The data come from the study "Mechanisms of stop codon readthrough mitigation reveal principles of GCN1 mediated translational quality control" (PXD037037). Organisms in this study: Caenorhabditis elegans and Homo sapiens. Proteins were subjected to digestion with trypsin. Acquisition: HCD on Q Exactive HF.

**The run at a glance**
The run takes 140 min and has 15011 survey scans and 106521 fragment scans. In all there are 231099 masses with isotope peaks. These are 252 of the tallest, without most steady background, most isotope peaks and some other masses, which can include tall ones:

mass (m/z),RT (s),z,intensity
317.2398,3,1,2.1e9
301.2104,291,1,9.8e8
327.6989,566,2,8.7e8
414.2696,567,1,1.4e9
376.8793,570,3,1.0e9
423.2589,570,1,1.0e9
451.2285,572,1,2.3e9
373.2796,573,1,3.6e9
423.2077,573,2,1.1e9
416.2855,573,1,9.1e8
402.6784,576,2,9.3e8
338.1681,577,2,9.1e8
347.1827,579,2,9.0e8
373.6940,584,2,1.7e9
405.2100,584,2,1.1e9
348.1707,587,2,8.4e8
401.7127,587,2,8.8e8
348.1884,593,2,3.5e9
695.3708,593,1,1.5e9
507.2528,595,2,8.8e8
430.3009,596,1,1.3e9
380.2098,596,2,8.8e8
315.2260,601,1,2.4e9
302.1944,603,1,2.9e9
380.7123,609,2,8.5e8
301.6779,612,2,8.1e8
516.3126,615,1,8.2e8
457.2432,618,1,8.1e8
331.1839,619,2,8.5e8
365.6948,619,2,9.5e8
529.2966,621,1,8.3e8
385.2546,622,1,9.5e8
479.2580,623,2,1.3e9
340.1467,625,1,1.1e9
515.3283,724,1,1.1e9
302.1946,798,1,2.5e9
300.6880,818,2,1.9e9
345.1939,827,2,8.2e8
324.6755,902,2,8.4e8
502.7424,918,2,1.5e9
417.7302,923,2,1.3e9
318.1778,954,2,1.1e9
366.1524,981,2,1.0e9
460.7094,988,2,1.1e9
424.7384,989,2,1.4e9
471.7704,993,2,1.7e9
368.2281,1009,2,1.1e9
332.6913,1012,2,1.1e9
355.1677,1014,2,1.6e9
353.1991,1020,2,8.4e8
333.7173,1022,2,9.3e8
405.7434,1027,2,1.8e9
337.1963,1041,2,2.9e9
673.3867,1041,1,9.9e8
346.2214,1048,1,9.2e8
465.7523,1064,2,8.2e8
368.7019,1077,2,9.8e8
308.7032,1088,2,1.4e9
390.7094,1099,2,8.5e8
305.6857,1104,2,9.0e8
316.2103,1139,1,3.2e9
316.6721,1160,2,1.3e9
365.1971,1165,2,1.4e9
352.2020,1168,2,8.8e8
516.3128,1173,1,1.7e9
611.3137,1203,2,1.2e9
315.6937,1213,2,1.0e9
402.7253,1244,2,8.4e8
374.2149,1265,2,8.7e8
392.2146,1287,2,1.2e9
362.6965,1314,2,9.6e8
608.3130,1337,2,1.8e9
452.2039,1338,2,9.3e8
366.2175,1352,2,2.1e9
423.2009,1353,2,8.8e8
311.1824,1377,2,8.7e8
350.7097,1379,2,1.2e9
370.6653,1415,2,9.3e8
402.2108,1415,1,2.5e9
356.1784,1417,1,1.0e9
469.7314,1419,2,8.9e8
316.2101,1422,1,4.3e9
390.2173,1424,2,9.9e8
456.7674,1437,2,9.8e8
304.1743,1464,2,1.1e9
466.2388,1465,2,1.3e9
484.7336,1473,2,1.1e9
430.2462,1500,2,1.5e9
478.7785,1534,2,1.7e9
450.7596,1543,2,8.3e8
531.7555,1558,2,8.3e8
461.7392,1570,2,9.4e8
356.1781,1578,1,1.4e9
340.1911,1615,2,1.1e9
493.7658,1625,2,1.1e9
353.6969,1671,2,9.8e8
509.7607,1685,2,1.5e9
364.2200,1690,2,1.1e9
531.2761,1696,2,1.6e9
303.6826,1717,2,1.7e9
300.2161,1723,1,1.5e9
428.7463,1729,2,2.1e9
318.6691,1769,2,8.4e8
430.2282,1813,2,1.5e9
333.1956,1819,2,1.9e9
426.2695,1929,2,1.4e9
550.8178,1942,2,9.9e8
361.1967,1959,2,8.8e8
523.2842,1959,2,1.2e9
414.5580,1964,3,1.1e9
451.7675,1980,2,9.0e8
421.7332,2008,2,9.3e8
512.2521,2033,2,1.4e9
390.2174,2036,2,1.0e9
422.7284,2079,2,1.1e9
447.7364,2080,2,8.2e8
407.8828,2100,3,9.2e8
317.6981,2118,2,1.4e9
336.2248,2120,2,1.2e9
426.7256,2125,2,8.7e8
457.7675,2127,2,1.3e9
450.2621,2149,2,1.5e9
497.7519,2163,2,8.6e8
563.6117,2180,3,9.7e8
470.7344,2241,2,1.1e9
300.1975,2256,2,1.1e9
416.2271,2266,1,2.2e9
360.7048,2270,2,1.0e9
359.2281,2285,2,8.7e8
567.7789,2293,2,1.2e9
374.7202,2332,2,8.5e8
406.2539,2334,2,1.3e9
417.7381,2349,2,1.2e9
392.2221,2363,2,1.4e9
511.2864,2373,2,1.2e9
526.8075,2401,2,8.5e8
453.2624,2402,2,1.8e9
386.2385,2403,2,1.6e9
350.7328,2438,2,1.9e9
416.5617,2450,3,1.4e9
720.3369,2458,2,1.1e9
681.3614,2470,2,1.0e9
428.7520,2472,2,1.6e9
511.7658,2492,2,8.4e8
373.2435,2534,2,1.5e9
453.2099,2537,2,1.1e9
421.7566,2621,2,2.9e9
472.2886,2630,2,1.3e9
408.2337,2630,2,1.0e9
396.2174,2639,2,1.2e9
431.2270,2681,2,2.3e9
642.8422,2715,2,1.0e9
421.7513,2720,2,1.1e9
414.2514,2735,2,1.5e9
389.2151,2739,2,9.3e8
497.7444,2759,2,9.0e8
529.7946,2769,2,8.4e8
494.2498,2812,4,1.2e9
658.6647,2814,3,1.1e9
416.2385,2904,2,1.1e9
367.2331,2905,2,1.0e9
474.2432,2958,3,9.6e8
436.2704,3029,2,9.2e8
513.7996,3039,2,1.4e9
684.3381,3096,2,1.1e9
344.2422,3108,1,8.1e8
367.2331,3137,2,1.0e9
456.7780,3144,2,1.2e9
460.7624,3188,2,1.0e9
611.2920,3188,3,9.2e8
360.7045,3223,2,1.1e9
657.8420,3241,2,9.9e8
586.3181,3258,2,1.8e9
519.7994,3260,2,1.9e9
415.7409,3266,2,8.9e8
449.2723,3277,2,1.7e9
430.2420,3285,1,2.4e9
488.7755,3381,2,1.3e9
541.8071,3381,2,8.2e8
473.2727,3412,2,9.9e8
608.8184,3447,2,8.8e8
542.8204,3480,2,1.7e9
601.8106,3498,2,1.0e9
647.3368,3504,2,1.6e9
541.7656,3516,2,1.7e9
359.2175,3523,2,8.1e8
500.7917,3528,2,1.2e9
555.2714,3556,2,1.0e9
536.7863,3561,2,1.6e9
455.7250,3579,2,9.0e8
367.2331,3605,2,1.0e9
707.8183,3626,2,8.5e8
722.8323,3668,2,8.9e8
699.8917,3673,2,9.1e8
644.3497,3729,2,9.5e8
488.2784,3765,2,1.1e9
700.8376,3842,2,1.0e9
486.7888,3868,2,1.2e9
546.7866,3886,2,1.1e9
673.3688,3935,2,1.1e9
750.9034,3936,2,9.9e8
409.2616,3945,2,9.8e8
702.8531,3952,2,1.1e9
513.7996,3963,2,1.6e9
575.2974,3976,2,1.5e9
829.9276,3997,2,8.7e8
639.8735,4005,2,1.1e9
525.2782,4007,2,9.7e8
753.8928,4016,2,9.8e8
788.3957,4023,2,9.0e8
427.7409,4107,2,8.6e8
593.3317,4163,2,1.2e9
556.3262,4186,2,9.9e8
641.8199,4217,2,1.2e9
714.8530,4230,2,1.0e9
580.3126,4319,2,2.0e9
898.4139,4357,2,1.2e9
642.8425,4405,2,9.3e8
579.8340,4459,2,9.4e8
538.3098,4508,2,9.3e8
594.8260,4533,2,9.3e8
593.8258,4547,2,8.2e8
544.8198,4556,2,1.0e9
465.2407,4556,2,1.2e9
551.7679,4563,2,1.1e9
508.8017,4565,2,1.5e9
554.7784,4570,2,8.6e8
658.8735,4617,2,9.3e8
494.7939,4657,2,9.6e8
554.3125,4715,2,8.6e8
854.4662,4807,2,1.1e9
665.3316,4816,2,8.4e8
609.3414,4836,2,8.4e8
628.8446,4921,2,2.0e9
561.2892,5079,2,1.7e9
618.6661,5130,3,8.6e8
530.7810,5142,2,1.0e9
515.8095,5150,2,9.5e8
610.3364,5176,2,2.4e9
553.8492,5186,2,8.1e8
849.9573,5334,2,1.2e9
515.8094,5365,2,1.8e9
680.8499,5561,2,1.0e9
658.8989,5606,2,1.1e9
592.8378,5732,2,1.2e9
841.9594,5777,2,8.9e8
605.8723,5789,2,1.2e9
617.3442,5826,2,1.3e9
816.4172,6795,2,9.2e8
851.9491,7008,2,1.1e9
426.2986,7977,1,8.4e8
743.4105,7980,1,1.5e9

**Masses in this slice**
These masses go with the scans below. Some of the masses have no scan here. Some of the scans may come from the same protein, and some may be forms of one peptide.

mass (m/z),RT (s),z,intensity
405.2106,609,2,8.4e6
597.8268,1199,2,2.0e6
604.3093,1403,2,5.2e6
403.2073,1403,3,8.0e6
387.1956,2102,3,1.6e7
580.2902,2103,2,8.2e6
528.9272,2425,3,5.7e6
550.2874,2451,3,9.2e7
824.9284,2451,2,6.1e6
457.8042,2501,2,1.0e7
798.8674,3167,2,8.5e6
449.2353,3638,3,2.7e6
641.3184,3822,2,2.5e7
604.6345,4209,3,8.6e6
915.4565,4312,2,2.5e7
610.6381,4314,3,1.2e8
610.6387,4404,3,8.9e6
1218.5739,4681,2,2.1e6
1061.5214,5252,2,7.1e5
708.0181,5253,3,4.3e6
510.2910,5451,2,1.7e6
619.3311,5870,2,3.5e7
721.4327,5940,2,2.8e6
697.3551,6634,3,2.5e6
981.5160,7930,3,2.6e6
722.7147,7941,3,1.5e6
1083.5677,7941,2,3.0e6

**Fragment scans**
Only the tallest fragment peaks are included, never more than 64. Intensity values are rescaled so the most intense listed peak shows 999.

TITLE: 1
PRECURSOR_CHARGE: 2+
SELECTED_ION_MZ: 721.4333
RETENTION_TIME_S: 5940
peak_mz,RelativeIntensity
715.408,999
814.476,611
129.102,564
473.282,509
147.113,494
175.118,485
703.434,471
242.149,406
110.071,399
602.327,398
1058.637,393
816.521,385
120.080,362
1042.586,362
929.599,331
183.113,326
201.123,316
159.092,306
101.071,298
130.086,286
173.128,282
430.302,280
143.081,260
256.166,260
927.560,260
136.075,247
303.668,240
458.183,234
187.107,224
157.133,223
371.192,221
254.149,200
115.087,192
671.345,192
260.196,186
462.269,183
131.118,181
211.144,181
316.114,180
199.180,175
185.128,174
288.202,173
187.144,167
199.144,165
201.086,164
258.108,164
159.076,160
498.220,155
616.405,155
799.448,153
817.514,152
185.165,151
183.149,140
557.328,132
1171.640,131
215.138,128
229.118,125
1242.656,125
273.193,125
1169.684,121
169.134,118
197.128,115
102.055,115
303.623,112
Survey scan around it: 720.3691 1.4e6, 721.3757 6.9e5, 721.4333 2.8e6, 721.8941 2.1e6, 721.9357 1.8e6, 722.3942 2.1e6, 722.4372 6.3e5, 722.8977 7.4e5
Peaks accounted for: 101.07 -> immonium Q | 102.06 -> immonium E | 115.09 -> a(2) | 129.10 -> y(1)-18 | 130.09 -> y(1)-17 | 143.08 -> b(2) | 147.11 -> y(1) | 256.17 -> b(3) | 260.20 -> y(2) | 371.19 -> internal-LQE | 430.30 -> y(4) | 616.41 -> y(5) | 703.43 -> y(6) | 816.52 -> y(7) | 929.60 -> y(8) | 1058.64 -> y(9) | 1169.68 -> y(10)-17
Match: AALQELLSK[Carboxymethyl]GLIK - 0.75; else another sequence or form - 0.25
Protein: Small ribosomal subunit protein eS25 (RPS25, P62851, Homo sapiens), if the peptide is right

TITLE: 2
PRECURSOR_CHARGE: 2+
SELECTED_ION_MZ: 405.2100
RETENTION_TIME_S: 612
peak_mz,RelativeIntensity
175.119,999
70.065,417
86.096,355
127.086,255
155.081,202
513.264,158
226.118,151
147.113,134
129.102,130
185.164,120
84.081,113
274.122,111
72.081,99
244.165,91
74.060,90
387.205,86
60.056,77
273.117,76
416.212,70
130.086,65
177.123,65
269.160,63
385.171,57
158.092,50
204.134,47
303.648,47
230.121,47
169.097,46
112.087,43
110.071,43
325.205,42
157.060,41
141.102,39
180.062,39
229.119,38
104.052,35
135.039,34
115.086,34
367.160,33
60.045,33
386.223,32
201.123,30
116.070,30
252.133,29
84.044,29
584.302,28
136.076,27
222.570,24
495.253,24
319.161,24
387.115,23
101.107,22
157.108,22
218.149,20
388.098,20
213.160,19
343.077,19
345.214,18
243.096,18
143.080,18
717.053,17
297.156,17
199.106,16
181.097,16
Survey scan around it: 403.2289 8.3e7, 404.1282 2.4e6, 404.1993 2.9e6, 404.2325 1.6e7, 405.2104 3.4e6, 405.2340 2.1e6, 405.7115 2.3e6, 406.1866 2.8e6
Peaks accounted for: 70.07 -> immonium P | 84.08 -> immonium K-17 | 101.11 -> immonium K | 127.09 -> a(2) | 129.10 -> y(1)-18 | 130.09 -> y(1)-17 | 147.11 -> y(1) | 155.08 -> b(2) | 226.12 -> b(3) | 252.13 -> internal-PPG | 269.16 -> a(4) | 297.16 -> b(4) | 319.16 -> y(3) | 367.16 -> internal-PPGD | 416.21 -> y(4) | 495.25 -> y(5)-18 | 513.26 -> y(5) | 584.30 -> y(6)
Match: GPAAPPGDK - 0.99
Protein: ATP-binding cassette sub-family B member 10, mitochondrial (ABCB10, Q9NRK6, Homo sapiens)

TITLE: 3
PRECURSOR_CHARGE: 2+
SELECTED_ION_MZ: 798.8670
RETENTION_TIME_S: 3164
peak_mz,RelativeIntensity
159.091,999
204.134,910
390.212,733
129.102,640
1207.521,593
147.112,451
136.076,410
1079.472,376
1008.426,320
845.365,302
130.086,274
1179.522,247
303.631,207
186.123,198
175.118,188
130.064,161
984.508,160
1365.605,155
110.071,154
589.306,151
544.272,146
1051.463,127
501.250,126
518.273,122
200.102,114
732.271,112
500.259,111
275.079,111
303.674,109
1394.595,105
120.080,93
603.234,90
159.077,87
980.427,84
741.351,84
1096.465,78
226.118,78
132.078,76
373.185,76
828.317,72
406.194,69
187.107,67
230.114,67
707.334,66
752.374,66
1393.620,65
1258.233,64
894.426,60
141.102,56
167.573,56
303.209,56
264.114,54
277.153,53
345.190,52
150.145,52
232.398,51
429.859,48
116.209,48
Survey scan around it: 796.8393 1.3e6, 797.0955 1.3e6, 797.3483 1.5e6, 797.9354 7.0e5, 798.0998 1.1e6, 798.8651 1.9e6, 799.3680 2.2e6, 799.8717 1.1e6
Peaks accounted for: 129.10 -> y(1)-18 | 130.09 -> y(1)-17 | 136.08 -> immonium Y | 147.11 -> y(1) | 159.09 -> immonium W | 186.12 -> y(2)-18 | 187.11 -> y(2)-17 | 200.10 -> internal-AQ | 204.13 -> y(2) | 277.15 -> internal-LY | 373.19 -> y(3)-17 | 390.21 -> y(3) | 406.19 -> internal-ELY | 500.26 -> y(4)-18 | 501.25 -> y(4)-17 | 518.27 -> y(4) | 589.31 -> y(5) | 603.23 -> b(5) | 732.27 -> b(6) | 741.35 -> y(12)^2 | 752.37 -> y(6) | 845.37 -> b(7) | 980.43 -> a(8) | 1008.43 -> b(8) | 1051.46 -> a(9) | 1079.47 -> b(9) | 1179.52 -> a(10) | 1207.52 -> b(10) | 1365.61 -> a(11) | 1393.62 -> b(11)
Match: DSERDELYAQWGK - 0.99
Protein: BUD13 homolog (BUD13, Q9BRD0, Homo sapiens)

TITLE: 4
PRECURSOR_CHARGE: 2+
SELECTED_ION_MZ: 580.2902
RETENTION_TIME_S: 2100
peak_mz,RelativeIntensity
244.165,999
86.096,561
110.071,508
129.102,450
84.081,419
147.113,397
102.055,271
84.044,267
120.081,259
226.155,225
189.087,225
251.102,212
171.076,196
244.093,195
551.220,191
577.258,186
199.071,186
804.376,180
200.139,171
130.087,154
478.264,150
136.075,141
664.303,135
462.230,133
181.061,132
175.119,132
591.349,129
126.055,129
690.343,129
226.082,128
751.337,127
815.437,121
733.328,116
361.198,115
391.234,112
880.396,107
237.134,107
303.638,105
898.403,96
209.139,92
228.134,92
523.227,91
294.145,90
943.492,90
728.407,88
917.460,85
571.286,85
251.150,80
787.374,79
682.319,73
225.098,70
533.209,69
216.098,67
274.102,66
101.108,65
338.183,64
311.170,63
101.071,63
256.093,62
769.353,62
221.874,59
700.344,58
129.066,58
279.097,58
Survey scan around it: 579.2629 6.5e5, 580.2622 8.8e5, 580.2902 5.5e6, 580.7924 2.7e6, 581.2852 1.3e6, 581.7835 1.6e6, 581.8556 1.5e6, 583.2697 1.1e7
Peaks accounted for: 84.04 -> immonium E-18 | 84.08 -> immonium K-17 | 86.10 -> immonium L/I | 101.07 -> internal-GA-28 | 101.11 -> immonium K | 102.06 -> a(1) | 110.07 -> immonium H | 120.08 -> immonium F | 129.07 -> internal-GA | 129.10 -> y(1)-18 | 130.09 -> y(1)-17 | 147.11 -> y(1) | 189.09 -> a(2) | 199.07 -> b(2)-18 | 216.10 -> internal-SGA | 225.10 -> internal-SH | 226.16 -> y(2)-18 | 244.17 -> y(2) | 251.15 -> internal-HL | 256.09 -> b(3)-18 | 274.10 -> b(3) | 338.18 -> internal-SHL | 391.23 -> y(3) | 478.26 -> y(4) | 551.22 -> b(6)-18 | 571.29 -> parent-18^2 | 591.35 -> y(5) | 664.30 -> b(7)-18 | 682.32 -> b(7) | 728.41 -> y(6) | 751.34 -> b(8)-18 | 769.35 -> b(8) | 815.44 -> y(7) | 898.40 -> b(9)-18 | 943.49 -> y(9)
Match: ESGASHLSFPK - 0.99
Protein: BUD13 homolog (BUD13, Q9BRD0, Homo sapiens)

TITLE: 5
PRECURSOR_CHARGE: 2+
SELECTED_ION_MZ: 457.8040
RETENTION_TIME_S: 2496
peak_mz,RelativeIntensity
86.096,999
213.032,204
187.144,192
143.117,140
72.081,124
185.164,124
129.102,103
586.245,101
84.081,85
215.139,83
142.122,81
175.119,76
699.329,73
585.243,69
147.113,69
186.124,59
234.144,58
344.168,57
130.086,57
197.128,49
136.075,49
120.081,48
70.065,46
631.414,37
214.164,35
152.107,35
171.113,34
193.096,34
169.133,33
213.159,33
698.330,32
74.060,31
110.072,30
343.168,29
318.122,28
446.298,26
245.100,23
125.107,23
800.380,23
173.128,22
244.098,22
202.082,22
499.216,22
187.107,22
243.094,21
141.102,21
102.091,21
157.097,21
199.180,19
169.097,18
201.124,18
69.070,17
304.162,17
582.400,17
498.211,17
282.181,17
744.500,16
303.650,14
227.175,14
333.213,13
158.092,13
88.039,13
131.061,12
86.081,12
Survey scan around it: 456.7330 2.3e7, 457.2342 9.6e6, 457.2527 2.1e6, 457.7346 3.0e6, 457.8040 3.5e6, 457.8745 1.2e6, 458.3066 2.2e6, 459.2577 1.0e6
Peaks accounted for: 72.08 -> immonium V | 84.08 -> immonium K-17 | 86.10 -> immonium L/I | 129.10 -> y(1)-18 | 130.09 -> y(1)-17 | 143.12 -> a(2) | 147.11 -> y(1) | 169.10 -> internal-VS-18 | 171.11 -> b(2) | 185.16 -> internal-LV-28 | 187.11 -> internal-VS | 199.18 -> internal-LI-28 | 213.16 -> internal-LV | 215.14 -> y(4)-17^2 | 227.18 -> internal-LI | 234.14 -> y(2) | 333.21 -> y(3) | 446.30 -> y(4) | 582.40 -> b(5) | 631.41 -> y(5) | 744.50 -> y(6)
Match: GLIK[Carbamidomethyl]LVSK - 0.75; else another sequence or form - 0.25
Protein: Small ribosomal subunit protein eS25 (RPS25, P62851, Homo sapiens), if the peptide is right

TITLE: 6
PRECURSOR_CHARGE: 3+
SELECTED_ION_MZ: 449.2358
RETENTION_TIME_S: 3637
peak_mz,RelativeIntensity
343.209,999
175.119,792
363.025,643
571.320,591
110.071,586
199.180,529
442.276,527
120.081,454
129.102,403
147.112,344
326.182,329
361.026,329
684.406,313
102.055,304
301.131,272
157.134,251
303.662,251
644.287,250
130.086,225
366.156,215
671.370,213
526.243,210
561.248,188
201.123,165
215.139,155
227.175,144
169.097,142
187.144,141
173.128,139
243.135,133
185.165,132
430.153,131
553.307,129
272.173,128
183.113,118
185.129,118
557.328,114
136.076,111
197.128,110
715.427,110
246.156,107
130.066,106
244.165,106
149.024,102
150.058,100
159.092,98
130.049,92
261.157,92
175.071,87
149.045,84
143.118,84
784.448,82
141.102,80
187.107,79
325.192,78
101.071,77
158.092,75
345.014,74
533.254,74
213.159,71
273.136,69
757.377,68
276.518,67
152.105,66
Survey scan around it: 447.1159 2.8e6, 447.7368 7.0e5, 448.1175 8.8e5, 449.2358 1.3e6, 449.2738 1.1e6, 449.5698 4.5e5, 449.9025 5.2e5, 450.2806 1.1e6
Peaks accounted for: 102.06 -> immonium E | 110.07 -> immonium H | 136.08 -> immonium Y | 141.10 -> internal-PA-28 | 158.09 -> y(1)-17 | 169.10 -> internal-PA | 175.12 -> y(1) | 187.14 -> internal-IT-28 | 197.13 -> internal-VP | 215.14 -> internal-IT | 243.14 -> internal-LE | 246.16 -> y(2) | 273.14 -> a(2) | 301.13 -> b(2) | 326.18 -> y(3)-17 | 343.21 -> y(3) | 430.15 -> b(3)-18 | 442.28 -> y(4) | 533.25 -> a(4) | 553.31 -> y(5)-18 | 561.25 -> b(4) | 571.32 -> y(5) | 644.29 -> b(5)-18 | 684.41 -> y(6) | 757.38 -> b(6)-18
Match: HYM[Oxidation]ITLEVPAR - 0.99
Protein: Mitochondrial chaperone BCS1 (BCS1L, Q9Y276, Homo sapiens)

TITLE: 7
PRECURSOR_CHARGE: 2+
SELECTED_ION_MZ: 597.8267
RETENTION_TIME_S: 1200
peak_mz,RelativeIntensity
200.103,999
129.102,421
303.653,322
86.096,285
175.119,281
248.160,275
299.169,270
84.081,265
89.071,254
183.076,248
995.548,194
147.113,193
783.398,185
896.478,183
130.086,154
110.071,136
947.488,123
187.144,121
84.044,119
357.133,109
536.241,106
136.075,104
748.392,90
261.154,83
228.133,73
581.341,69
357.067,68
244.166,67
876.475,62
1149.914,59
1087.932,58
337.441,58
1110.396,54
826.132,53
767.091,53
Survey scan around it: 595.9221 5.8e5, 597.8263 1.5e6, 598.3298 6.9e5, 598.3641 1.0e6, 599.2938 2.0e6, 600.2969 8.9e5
Peaks accounted for: 84.04 -> immonium Q-17 | 84.08 -> immonium K-17 | 86.10 -> immonium L/I | 129.10 -> y(1)-18 | 130.09 -> y(1)-17 | 136.08 -> immonium Y | 147.11 -> y(1) | 183.08 -> b(2)-17 | 200.10 -> b(2) | 228.13 -> internal-QV | 248.16 -> y(2) | 299.17 -> b(3) | 536.24 -> internal-YTRN[Deamidated] | 783.40 -> y(6) | 896.48 -> y(7) | 947.49 -> b(8) | 995.55 -> y(8)
Match: AQVIYTRN[Deamidated]TK - 0.95
Protein: Small ribosomal subunit protein eS25 (RPS25, P62851, Homo sapiens)

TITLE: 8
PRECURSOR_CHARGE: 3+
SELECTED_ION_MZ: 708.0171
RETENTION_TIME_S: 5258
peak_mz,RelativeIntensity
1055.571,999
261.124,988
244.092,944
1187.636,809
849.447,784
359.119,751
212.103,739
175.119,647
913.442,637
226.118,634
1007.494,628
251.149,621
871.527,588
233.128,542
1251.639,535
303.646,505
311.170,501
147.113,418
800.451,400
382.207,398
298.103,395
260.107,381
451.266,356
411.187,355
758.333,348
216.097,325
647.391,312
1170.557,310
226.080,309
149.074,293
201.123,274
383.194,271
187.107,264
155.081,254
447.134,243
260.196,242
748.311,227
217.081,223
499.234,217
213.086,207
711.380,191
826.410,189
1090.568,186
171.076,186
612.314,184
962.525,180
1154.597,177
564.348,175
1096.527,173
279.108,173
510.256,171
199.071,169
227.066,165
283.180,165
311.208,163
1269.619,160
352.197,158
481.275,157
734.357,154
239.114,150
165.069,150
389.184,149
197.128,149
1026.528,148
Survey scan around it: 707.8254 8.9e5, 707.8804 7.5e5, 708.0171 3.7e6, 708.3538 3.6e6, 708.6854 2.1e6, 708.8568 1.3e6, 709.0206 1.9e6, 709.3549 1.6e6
Peaks accounted for: 175.12 -> y(1) | 226.12 -> internal-PGA | 260.11 -> b(2) | 352.20 -> internal-THL | 389.18 -> internal-QIM[Oxidation] | 451.27 -> y(3) | 499.23 -> internal-IM[Oxidation]TH | 564.35 -> y(4) | 647.39 -> y(5)-64 | 711.38 -> y(5) | 758.33 -> b(6) | 826.41 -> y(6) | 849.45 -> y(7)-64 | 913.44 -> y(7) | 962.53 -> y(8)-64 | 1026.53 -> y(8) | 1096.53 -> b(10) | 1154.60 -> y(10) | 1187.64 -> y(11)-64 | 1251.64 -> y(11)
Match: MQIM[Oxidation]THLPGAISDM[Oxidation]IYIR - 0.90; else M[Oxidation]QIMTHLPGAISDM[Oxidation]IYIR - 0.10
The peaks do not settle the modification site.
Protein: D-beta-hydroxybutyrate dehydrogenase, mitochondrial (BDH1, Q02338, Homo sapiens)

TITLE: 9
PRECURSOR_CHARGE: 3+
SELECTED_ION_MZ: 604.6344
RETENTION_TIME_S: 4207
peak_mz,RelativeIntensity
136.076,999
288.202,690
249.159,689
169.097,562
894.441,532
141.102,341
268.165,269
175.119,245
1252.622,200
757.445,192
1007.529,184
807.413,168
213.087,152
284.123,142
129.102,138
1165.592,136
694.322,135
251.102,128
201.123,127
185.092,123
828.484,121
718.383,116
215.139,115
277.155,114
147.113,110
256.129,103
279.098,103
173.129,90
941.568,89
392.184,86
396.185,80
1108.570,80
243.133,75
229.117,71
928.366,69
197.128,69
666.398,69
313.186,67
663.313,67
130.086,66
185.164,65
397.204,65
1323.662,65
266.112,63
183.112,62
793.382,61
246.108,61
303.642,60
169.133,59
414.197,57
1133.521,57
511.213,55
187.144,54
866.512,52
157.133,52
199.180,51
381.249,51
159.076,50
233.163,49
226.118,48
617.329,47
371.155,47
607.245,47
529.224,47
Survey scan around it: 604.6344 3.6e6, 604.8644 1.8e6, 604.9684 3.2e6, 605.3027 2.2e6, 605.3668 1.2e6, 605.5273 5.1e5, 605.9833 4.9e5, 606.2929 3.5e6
Peaks accounted for: 136.08 -> immonium Y | 141.10 -> internal-PA-28 | 159.08 -> internal-AS | 169.10 -> internal-PA | 173.13 -> internal-IS-28 | 175.12 -> y(1) | 183.11 -> internal-IS-18 | 185.09 -> internal-DP-28 | 187.14 -> internal-TI-28 | 197.13 -> internal-TI-18 | 201.12 -> internal-IS | 213.09 -> internal-DP | 215.14 -> internal-TI | 229.12 -> internal-DI | 246.11 -> internal-SGT | 249.16 -> a(2) | 251.10 -> internal-YD-28 | 256.13 -> internal-PAS | 277.16 -> b(2) | 279.10 -> internal-YD | 284.12 -> internal-DPA | 288.20 -> y(2) | 371.16 -> internal-DPAS | 392.18 -> b(3) | 414.20 -> internal-PASGT | 694.32 -> y(6) | 807.41 -> y(7) | 894.44 -> y(8) | 1007.53 -> y(9) | 1108.57 -> y(10) | 1165.59 -> y(11) | 1252.62 -> y(12) | 1323.66 -> y(13)
Match: LYDPASGTISLD[Dehydrated]GHDIR - 0.45; else LYDPASGTISLDGHD[Dehydrated]IR - 0.45
The peaks do not settle the modification site.
Protein: ATP-binding cassette sub-family B member 10, mitochondrial (ABCB10, Q9NRK6, Homo sapiens)

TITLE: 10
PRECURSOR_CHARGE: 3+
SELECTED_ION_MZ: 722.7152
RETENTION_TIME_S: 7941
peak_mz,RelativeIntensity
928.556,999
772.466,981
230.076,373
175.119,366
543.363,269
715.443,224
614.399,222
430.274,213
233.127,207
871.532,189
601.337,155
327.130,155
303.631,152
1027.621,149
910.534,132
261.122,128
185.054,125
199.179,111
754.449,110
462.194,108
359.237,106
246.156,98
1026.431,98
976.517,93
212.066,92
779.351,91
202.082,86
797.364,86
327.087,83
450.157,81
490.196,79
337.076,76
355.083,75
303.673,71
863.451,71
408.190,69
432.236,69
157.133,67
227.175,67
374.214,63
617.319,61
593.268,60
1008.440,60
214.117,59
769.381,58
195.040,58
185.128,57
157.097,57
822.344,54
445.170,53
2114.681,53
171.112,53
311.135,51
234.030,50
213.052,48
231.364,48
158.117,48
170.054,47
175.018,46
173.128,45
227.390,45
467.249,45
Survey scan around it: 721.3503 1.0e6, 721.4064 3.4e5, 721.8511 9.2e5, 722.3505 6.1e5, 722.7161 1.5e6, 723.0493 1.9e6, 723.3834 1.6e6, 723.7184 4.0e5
Peaks accounted for: 157.10 -> internal-VG | 157.13 -> internal-AL-28 | 171.11 -> internal-GL | 175.12 -> y(1) | 185.13 -> internal-AL | 202.08 -> a(2) | 212.07 -> b(2)-18 | 213.05 -> b(2)-17 | 214.12 -> internal-GVG | 230.08 -> b(2) | 233.13 -> internal-PY-28 | 246.16 -> y(2) | 261.12 -> internal-PY | 327.13 -> b(3) | 359.24 -> y(3) | 408.19 -> internal-PYF | 430.27 -> y(4) | 462.19 -> a(4) | 490.20 -> b(4) | 543.36 -> y(5) | 593.27 -> internal-PYFGAG | 614.40 -> y(6) | 715.44 -> y(7) | 754.45 -> y(8)-18 | 772.47 -> y(8) | 822.34 -> b(8) | 871.53 -> y(9) | 910.53 -> y(10)-18 | 928.56 -> y(10) | 1026.43 -> b(10) | 1027.62 -> y(11)
Match: DNPYFGAGFGLVGVGTALALAR - 0.99
Protein: Mitochondrial chaperone BCS1 (BCS1L, Q9Y276, Homo sapiens)

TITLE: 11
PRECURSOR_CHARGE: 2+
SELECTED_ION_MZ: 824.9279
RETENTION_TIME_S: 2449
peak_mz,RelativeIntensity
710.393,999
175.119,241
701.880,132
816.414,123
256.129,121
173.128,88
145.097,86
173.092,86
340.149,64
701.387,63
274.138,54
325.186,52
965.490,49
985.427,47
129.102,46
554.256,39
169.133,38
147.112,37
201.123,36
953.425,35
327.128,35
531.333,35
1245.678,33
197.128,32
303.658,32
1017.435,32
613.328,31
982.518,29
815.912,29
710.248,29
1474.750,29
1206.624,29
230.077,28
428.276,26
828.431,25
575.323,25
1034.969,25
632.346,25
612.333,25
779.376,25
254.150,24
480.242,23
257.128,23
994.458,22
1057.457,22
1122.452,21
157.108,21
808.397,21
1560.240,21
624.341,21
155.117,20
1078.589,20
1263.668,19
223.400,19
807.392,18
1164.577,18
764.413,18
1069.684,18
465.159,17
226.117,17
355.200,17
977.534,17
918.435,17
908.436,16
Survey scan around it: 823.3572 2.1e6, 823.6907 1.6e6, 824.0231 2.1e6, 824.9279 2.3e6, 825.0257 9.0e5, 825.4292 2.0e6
Peaks accounted for: 157.11 -> y(1)-18 | 169.13 -> internal-PV-28 | 173.13 -> internal-SL-28 | 175.12 -> y(1) | 197.13 -> internal-PV | 201.12 -> internal-SL | 230.08 -> b(2) | 254.15 -> internal-PVG | 325.19 -> internal-PVGA | 327.13 -> b(3) | 531.33 -> y(4) | 554.26 -> b(6) | 612.33 -> y(11)^2 | 701.39 -> y(13)-18^2 | 701.88 -> y(13)-17^2 | 710.39 -> y(13)^2 | 816.41 -> parent-17^2 | 828.43 -> y(7)-17 | 918.44 -> b(9) | 965.49 -> y(8)-17 | 982.52 -> y(8) | 1206.62 -> y(11)-17 | 1474.75 -> b(14)
Match: NDPVGAIHNAESLRR - 0.99
Protein: Mitochondrial chaperone BCS1 (BCS1L, Q9Y276, Homo sapiens)

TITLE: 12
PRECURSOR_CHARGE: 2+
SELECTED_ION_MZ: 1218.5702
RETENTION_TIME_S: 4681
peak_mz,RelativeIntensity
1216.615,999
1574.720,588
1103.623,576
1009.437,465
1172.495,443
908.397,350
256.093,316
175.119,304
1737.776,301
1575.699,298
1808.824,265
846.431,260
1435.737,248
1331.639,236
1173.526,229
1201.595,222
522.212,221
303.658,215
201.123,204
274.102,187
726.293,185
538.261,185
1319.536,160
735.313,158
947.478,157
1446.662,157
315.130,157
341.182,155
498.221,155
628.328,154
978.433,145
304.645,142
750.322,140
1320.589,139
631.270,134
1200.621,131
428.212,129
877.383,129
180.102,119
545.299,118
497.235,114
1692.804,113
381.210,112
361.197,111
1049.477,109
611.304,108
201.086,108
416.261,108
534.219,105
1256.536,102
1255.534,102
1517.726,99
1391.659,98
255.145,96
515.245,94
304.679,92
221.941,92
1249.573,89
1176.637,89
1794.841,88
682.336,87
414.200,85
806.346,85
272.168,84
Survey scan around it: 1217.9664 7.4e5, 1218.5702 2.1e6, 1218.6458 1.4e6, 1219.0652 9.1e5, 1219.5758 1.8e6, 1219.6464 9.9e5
Peaks accounted for: 175.12 -> y(1) | 201.12 -> b(2) | 315.13 -> internal-AEN | 416.26 -> y(3) | 428.21 -> internal-IAEN | 497.24 -> b(5)-18 | 498.22 -> b(5)-17 | 515.25 -> b(5) | 545.30 -> y(4) | 611.30 -> b(6)-17 | 628.33 -> b(6) | 682.34 -> b(7)-17 | 846.43 -> y(7) | 1216.62 -> y(11) | 1331.64 -> y(12) | 1446.66 -> y(13) | 1574.72 -> y(15) | 1737.78 -> y(16) | 1808.82 -> y(17)
Match: SIAENIAYGADDPSSVTAEEIQR - 0.99
Protein: ATP-binding cassette sub-family B member 10, mitochondrial (ABCB10, Q9NRK6, Homo sapiens)

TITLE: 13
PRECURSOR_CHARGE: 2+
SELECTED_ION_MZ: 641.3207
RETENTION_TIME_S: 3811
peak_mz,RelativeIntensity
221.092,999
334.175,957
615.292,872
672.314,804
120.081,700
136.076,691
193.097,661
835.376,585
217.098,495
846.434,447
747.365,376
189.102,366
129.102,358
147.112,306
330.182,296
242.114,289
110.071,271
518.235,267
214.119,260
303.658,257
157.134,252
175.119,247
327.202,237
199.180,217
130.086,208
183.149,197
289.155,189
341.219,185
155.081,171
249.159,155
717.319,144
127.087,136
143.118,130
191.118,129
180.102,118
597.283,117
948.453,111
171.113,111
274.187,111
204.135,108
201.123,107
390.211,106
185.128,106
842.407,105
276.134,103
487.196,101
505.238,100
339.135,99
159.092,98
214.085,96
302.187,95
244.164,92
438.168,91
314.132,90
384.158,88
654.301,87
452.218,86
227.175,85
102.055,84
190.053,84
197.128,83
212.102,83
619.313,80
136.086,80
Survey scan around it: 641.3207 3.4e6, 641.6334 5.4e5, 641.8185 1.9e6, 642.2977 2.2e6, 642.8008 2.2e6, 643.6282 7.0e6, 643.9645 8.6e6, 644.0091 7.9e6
Peaks accounted for: 127.09 -> internal-GP-28 | 129.10 -> y(1)-18 | 130.09 -> y(1)-17 | 136.08 -> immonium Y | 147.11 -> y(1) | 155.08 -> internal-GP | 193.10 -> a(2) | 199.18 -> internal-LL-28 | 204.14 -> y(2) | 221.09 -> b(2) | 227.18 -> internal-LL | 334.18 -> b(3) | 518.24 -> y(5) | 615.29 -> y(6) | 672.31 -> y(7) | 835.38 -> y(8) | 948.45 -> y(9)
Match: GYLLYGPPGC[Carbamidomethyl]GK - 0.90
Protein: Mitochondrial chaperone BCS1 (BCS1L, Q9Y276, Homo sapiens)
Another precursor seems to contribute: SGPLPPGGWDDSHLDSAGR (3+, m/z 640.96): 175.12 -> y(1) | 242.11 -> b(3) | 390.21 -> y(4) | 505.24 -> y(5) | 842.41 -> y(8)

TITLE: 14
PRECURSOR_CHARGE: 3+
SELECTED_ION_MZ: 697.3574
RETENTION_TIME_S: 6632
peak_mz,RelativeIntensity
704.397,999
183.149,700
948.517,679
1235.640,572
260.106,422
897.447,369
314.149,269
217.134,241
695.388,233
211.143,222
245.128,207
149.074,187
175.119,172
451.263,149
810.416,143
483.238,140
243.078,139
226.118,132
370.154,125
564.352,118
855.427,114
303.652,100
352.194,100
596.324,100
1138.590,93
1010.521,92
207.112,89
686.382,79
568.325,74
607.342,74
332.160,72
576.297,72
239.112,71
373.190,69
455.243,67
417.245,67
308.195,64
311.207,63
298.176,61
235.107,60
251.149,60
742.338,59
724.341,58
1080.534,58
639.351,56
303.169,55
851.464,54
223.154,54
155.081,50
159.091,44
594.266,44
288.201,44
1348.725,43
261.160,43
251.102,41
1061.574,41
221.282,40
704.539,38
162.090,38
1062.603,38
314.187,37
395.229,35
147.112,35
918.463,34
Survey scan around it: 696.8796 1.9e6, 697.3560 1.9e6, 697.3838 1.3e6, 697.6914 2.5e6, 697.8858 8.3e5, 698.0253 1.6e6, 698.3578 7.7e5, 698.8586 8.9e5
Against scan 8, this peptide measures about 31.98 Da lighter. Recurring here: that scan's b(2), y(1), y(3) and y(4).
Peaks accounted for: 175.12 -> y(1) | 226.12 -> internal-PGA | 243.08 -> b(2)-17 | 260.11 -> b(2) | 288.20 -> y(2) | 370.15 -> internal-MTH | 373.19 -> b(3) | 451.26 -> y(3) | 483.24 -> internal-IMTH | 564.35 -> y(4) | 695.39 -> y(5) | 742.34 -> b(6) | 810.42 -> y(6) | 855.43 -> b(7) | 897.45 -> y(7) | 1010.52 -> y(8) | 1080.53 -> b(10) | 1138.59 -> y(10) | 1235.64 -> y(11) | 1348.73 -> y(12)
Match: MQIMTHLPGAISDMIYIR - 0.99
Protein: D-beta-hydroxybutyrate dehydrogenase, mitochondrial (BDH1, Q02338, Homo sapiens)
Another precursor seems to contribute: FSPIPFPPLSYK (2+, m/z 696.88): 147.11 -> y(1) | 235.11 -> b(2) | 332.16 -> b(3) | 607.34 -> y(5) | 704.40 -> y(6) | 851.46 -> y(7) | 948.52 -> y(8)

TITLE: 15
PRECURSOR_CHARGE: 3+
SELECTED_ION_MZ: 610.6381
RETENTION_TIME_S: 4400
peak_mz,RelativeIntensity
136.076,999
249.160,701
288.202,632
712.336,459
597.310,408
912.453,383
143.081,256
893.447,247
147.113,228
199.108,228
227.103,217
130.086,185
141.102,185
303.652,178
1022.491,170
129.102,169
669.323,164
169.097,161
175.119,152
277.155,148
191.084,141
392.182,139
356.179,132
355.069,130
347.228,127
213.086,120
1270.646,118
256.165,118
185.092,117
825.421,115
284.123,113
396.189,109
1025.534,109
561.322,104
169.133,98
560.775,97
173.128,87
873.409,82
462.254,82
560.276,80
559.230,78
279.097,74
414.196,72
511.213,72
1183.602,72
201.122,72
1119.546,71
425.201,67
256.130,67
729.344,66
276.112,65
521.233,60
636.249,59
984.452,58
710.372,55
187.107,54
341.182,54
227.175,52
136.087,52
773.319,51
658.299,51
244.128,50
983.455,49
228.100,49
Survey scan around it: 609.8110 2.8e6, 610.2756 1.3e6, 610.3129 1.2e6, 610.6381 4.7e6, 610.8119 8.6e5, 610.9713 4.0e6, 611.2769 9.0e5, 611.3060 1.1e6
Peaks accounted for: 136.08 -> immonium Y | 141.10 -> internal-PA-28 | 169.10 -> internal-PA | 173.13 -> internal-IS-28 | 175.12 -> y(1) | 185.09 -> internal-DP-28 | 201.12 -> internal-IS | 213.09 -> internal-DP | 249.16 -> a(2) | 256.13 -> internal-PAS | 277.16 -> b(2) | 279.10 -> internal-YD | 284.12 -> internal-DPA | 288.20 -> y(2) | 392.18 -> b(3) | 414.20 -> internal-PASGT | 560.28 -> b(5) | 597.31 -> y(5) | 712.34 -> y(6) | 825.42 -> y(7) | 912.45 -> y(8) | 1025.53 -> y(9) | 1183.60 -> y(11) | 1270.65 -> y(12)
Match: LYDPASGTISLDGHDIR - 0.99
Protein: ATP-binding cassette sub-family B member 10, mitochondrial (ABCB10, Q9NRK6, Homo sapiens)

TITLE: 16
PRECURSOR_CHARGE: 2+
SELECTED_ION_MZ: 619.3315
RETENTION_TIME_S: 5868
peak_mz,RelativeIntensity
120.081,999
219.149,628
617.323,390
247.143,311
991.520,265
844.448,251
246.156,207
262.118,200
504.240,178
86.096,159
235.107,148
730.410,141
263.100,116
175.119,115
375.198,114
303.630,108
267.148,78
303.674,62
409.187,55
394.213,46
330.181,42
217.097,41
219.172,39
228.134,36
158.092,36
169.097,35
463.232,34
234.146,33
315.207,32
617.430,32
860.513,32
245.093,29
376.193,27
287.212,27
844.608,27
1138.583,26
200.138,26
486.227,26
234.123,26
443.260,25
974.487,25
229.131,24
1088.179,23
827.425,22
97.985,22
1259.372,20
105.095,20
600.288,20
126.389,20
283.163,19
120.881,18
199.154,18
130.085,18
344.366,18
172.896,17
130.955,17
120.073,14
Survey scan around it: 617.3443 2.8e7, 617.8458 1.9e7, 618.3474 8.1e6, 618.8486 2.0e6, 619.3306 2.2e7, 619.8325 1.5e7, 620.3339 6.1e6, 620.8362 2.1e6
Peaks accounted for: 86.10 -> immonium L/I | 120.08 -> immonium F | 158.09 -> y(1)-17 | 175.12 -> y(1) | 200.14 -> internal-NI-28 | 219.15 -> a(2) | 228.13 -> internal-NI | 229.13 -> b(2)-18 | 234.12 -> internal-FN-28 | 246.16 -> y(2) | 247.14 -> b(2) | 262.12 -> internal-FN | 375.20 -> y(3) | 394.21 -> b(3) | 409.19 -> internal-FFN | 486.23 -> y(4)-18 | 504.24 -> y(4) | 617.32 -> y(5) | 730.41 -> y(6) | 827.43 -> y(7)-17 | 844.45 -> y(7) | 974.49 -> b(8)-18 | 991.52 -> y(8) | 1138.58 -> y(9)
Match: VFFNILEEAR - 0.99
Protein: Mitochondrial chaperone BCS1 (BCS1L, Q9Y276, Homo sapiens)

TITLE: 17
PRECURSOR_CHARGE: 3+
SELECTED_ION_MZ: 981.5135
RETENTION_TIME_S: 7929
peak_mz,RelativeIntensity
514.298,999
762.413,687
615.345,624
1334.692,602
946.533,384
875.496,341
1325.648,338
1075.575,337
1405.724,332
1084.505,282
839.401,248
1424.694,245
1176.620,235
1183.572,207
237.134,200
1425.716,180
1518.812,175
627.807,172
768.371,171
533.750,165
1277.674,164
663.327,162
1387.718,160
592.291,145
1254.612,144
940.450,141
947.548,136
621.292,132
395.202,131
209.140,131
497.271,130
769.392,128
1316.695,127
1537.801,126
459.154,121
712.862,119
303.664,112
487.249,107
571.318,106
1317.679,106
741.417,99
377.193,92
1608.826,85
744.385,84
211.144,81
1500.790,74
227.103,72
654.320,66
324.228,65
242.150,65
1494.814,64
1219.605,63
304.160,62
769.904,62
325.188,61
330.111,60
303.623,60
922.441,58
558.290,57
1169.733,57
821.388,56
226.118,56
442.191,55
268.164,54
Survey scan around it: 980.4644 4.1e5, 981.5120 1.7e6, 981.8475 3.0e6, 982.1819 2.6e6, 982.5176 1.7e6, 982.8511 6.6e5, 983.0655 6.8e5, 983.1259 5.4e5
Peaks accounted for: 209.14 -> a(2) | 211.14 -> internal-PL | 227.10 -> internal-PE | 237.13 -> b(2) | 242.15 -> internal-VAA | 304.16 -> y(2) | 377.19 -> b(4)-18 | 395.20 -> b(4) | 497.27 -> y(4)-17 | 514.30 -> y(4) | 533.75 -> b(11)-18^2 | 592.29 -> b(12)^2 | 615.35 -> y(5) | 621.29 -> b(6) | 627.81 -> b(13)^2 | 654.32 -> b(14)-18^2 | 663.33 -> b(14)^2 | 712.86 -> b(15)^2 | 762.41 -> y(6) | 768.37 -> b(7) | 821.39 -> b(8)-18 | 839.40 -> b(8) | 875.50 -> y(7) | 922.44 -> b(9)-18 | 940.45 -> b(9) | 946.53 -> y(8) | 1075.58 -> y(9) | 1084.51 -> b(11) | 1176.62 -> y(10) | 1183.57 -> b(12) | 1254.61 -> b(13) | 1277.67 -> y(11) | 1316.70 -> y(12)-18 | 1325.65 -> b(14) | 1334.69 -> y(12) | 1387.72 -> y(13)-18 | 1405.72 -> y(13) | 1500.79 -> y(14)-18 | 1518.81 -> y(14) | 1537.80 -> b(16) | 1608.83 -> b(17)
Match: HVSAPEFATSGVAAVLAGTTEAIFTPLER - 0.99
Protein: Mitochondrial nicotinamide adenine dinucleotide transporter SLC25A51 (SLC25A51, Q9H1U9, Homo sapiens)

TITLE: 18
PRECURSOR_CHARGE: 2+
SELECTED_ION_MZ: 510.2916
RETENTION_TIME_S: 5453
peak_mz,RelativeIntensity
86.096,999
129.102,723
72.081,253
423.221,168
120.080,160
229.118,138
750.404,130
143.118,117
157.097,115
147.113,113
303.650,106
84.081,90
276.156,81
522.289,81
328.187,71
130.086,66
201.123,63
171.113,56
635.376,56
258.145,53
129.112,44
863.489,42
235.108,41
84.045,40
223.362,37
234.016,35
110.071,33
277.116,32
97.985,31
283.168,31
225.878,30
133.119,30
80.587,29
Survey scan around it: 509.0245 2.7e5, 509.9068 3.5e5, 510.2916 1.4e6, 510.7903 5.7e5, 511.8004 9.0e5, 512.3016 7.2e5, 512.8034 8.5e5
Peaks accounted for: 72.08 -> immonium V | 84.05 -> immonium E-18 | 84.08 -> immonium K-17 | 86.10 -> immonium L/I | 120.08 -> immonium F | 129.10 -> a(2) | 130.09 -> y(1)-17 | 147.11 -> y(1) | 157.10 -> b(2) | 201.12 -> internal-ID-28 | 229.12 -> internal-ID | 258.15 -> y(2)-18 | 276.16 -> y(2) | 277.12 -> internal-FE | 328.19 -> internal-VID | 423.22 -> y(3) | 522.29 -> y(4) | 635.38 -> y(5) | 750.40 -> y(6) | 863.49 -> y(7)
Match: GVIDLVFEK - 0.99
Protein: Eukaryotic translation initiation factor 4 gamma 3 (EIF4G3, O43432, Homo sapiens)

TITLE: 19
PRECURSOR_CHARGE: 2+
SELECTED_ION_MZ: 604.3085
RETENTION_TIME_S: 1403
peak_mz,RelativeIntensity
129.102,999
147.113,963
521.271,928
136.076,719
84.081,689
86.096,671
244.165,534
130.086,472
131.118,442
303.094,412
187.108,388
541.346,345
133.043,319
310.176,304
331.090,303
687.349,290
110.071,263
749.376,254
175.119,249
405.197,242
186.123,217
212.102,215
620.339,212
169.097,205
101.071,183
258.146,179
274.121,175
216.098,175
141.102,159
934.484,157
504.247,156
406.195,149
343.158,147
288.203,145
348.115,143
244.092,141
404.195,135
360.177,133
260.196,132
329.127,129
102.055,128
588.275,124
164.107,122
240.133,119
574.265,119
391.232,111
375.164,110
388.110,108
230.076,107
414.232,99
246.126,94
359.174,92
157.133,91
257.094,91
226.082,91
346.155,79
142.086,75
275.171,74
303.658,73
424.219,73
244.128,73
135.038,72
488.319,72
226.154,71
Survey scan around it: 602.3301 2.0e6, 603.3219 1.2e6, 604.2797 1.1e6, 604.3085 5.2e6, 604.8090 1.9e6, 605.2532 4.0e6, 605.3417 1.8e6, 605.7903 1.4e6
Peaks accounted for: 84.08 -> immonium K-17 | 86.10 -> immonium L/I | 102.06 -> immonium E | 129.10 -> y(1)-18 | 130.09 -> y(1)-17 | 133.04 -> immonium C(cam) | 136.08 -> immonium Y | 147.11 -> y(1) | 246.13 -> a(2) | 274.12 -> b(2) | 310.18 -> y(2) | 375.16 -> internal-PNY | 414.23 -> internal-K[Carbamidomethyl]EV | 424.22 -> y(3) | 504.25 -> y(4)-17 | 521.27 -> y(4) | 574.27 -> internal-C[Carbamidomethyl]K[Carbamidomethyl]EV | 588.28 -> b(4) | 620.34 -> y(5) | 687.35 -> b(5) | 749.38 -> y(6)
Match: LC[Carbamidomethyl]K[Carbamidomethyl]EVPNYK - 0.90
Protein: Small ribosomal subunit protein eS25 (RPS25, P62851, Homo sapiens)

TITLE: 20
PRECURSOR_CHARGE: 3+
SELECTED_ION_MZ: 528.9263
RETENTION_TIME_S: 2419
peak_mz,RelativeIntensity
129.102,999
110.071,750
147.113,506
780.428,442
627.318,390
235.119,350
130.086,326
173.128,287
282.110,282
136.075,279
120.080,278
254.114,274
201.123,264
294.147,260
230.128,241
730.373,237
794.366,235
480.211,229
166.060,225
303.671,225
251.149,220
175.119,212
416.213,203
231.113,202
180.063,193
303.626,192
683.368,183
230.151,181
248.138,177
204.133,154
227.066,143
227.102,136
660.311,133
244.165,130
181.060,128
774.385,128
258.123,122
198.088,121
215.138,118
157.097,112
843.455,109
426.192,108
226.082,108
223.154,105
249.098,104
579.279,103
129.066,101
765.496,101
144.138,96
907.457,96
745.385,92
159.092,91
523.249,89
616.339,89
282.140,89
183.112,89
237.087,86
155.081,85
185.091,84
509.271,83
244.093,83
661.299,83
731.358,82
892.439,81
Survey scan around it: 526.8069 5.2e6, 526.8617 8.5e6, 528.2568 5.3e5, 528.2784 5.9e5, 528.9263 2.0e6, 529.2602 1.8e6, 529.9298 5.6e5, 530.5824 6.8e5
Peaks accounted for: 110.07 -> immonium H | 129.10 -> y(1)-18 | 130.09 -> y(1)-17 | 147.11 -> y(1) | 226.08 -> b(2)-18 | 227.07 -> b(2)-17 | 230.15 -> y(2)-64 | 244.09 -> b(2) | 294.15 -> y(2) | 416.21 -> y(4)-64 | 426.19 -> b(4)-18 | 480.21 -> y(4) | 523.25 -> parent-17^3 | 579.28 -> y(5) | 660.31 -> b(6)-18 | 661.30 -> b(6)-17 | 730.37 -> y(7)-64 | 774.39 -> b(7)-17 | 794.37 -> y(7) | 843.46 -> y(8)-64 | 892.44 -> b(8) | 907.46 -> y(8)
Match: QDISPHITNVGEM[Oxidation]K - 0.99
Protein: Mitochondrial nicotinamide adenine dinucleotide transporter SLC25A51 (SLC25A51, Q9H1U9, Homo sapiens) (or a close relative)

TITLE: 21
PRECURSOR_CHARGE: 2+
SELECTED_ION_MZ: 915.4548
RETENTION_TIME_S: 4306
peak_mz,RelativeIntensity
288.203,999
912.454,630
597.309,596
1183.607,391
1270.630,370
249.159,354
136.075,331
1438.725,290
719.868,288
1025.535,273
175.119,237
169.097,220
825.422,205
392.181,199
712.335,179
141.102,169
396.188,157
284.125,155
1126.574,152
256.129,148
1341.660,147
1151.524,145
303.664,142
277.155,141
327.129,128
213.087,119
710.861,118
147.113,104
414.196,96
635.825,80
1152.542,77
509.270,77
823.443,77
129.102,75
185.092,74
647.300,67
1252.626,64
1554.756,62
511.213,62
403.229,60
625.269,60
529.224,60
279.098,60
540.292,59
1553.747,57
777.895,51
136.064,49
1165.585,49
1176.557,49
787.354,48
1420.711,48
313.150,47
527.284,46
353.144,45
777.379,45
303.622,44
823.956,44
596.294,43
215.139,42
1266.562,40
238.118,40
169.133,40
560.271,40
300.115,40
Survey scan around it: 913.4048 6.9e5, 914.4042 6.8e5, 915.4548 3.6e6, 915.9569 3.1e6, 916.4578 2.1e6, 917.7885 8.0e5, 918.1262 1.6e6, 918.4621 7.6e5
Same neutral mass as scan 15, in a different charge state, but 2 min earlier. Recurring here: that scan's y(2), y(5), y(6), y(7), y(8), y(9), y(11) and y(12).
Peaks accounted for: 136.08 -> immonium Y | 141.10 -> internal-PA-28 | 169.10 -> internal-PA | 175.12 -> y(1) | 185.09 -> internal-DP-28 | 213.09 -> internal-DP | 215.14 -> internal-TI | 238.12 -> internal-PAS-18 | 249.16 -> a(2) | 256.13 -> internal-PAS | 277.16 -> b(2) | 279.10 -> internal-YD | 284.13 -> internal-DPA | 288.20 -> y(2) | 313.15 -> internal-PASG | 392.18 -> b(3) | 403.23 -> y(3) | 414.20 -> internal-PASGT | 527.28 -> internal-PASGTI | 540.29 -> y(4) | 560.27 -> b(5) | 597.31 -> y(5) | 635.83 -> y(12)^2 | 647.30 -> b(6) | 710.86 -> y(14)-18^2 | 712.34 -> y(6) | 719.87 -> y(14)^2 | 777.38 -> y(15)^2 | 787.35 -> b(8)-18 | 825.42 -> y(7) | 912.45 -> y(8) | 1025.54 -> y(9) | 1126.57 -> y(10) | 1165.59 -> y(11)-18 | 1183.61 -> y(11) | 1252.63 -> y(12)-18 | 1270.63 -> y(12) | 1341.66 -> y(13) | 1420.71 -> y(14)-18 | 1438.73 -> y(14) | 1553.75 -> y(15) | 1554.76 -> y(15) iso1
Match: LYDPASGTISLDGHDIR - 0.99
Protein: ATP-binding cassette sub-family B member 10, mitochondrial (ABCB10, Q9NRK6, Homo sapiens)

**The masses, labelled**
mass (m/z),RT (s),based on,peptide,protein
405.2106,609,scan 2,GPAAPPGDK,ABCB10
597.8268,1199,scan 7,AQVIYTRN[Deamidated]TK,RPS25
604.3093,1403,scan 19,LC[Carbamidomethyl]K[Carbamidomethyl]EVPNYK,RPS25
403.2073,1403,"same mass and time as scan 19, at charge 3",LC[Carbamidomethyl]K[Carbamidomethyl]EVPNYK,RPS25
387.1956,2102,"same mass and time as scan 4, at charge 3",ESGASHLSFPK,BUD13
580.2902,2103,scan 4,ESGASHLSFPK,BUD13
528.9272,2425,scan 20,QDISPHITNVGEM[Oxidation]K,SLC25A51 (or a close relative)
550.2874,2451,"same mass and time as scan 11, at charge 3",NDPVGAIHNAESLRR,BCS1L
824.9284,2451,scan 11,NDPVGAIHNAESLRR,BCS1L
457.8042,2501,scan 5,GLIK[Carbamidomethyl]LVSK (uncertain),"RPS25, if the peptide is right"
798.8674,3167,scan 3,DSERDELYAQWGK,BUD13
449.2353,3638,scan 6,HYM[Oxidation]ITLEVPAR,BCS1L
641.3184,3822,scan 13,GYLLYGPPGC[Carbamidomethyl]GK,BCS1L
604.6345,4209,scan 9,LYDPASGTISLD[Dehydrated]GHDIR (site uncertain),ABCB10
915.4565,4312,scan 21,LYDPASGTISLDGHDIR,ABCB10
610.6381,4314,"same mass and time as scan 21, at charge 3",LYDPASGTISLDGHDIR,ABCB10
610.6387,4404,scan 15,LYDPASGTISLDGHDIR,ABCB10
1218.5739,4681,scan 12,SIAENIAYGADDPSSVTAEEIQR,ABCB10
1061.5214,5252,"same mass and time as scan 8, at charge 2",MQIM[Oxidation]THLPGAISDM[Oxidation]IYIR (site uncertain),BDH1
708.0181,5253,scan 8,MQIM[Oxidation]THLPGAISDM[Oxidation]IYIR (site uncertain),BDH1
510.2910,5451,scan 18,GVIDLVFEK,EIF4G3
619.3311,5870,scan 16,VFFNILEEAR,BCS1L
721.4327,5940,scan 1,AALQELLSK[Carboxymethyl]GLIK (uncertain),"RPS25, if the peptide is right"
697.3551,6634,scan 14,MQIMTHLPGAISDMIYIR,BDH1
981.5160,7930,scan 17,HVSAPEFATSGVAAVLAGTTEAIFTPLER,SLC25A51
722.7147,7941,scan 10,DNPYFGAGFGLVGVGTALALAR,BCS1L
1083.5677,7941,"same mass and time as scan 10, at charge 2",DNPYFGAGFGLVGVGTALALAR,BCS1L

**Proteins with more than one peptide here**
- Scans 2, 9, 12, 15 and 21: 3 peptides of ATP-binding cassette sub-family B member 10, mitochondrial (ABCB10, Q9NRK6, Homo sapiens). These scans cover residues 136-144, 543-559 and 583-605 of its 738 residues.
- Scans 3 and 4: 2 peptides of BUD13 homolog (BUD13, Q9BRD0, Homo sapiens). These scans cover residues 304-314 and 487-499 of its 619 residues.
- Scans 6, 10, 11, 13 and 16: 5 peptides of Mitochondrial chaperone BCS1 (BCS1L, Q9Y276, Homo sapiens). These scans cover residues 12-33, 46-56, 146-155, 225-236 and 405-419 of its 419 residues.
- Scans 7 and 19: 2 peptides of Small ribosomal subunit protein eS25 (RPS25, P62851, Homo sapiens). These scans cover residues 58-66 and 105-114 of its 125 residues. Scans 1 and 5 may belong here too.
- Scans 17 and 20: 2 peptides of Mitochondrial nicotinamide adenine dinucleotide transporter SLC25A51 (SLC25A51, Q9H1U9, Homo sapiens). These scans cover residues 19-32 and 112-140 of its 297 residues. 1 of the peptides could also come from a close relative.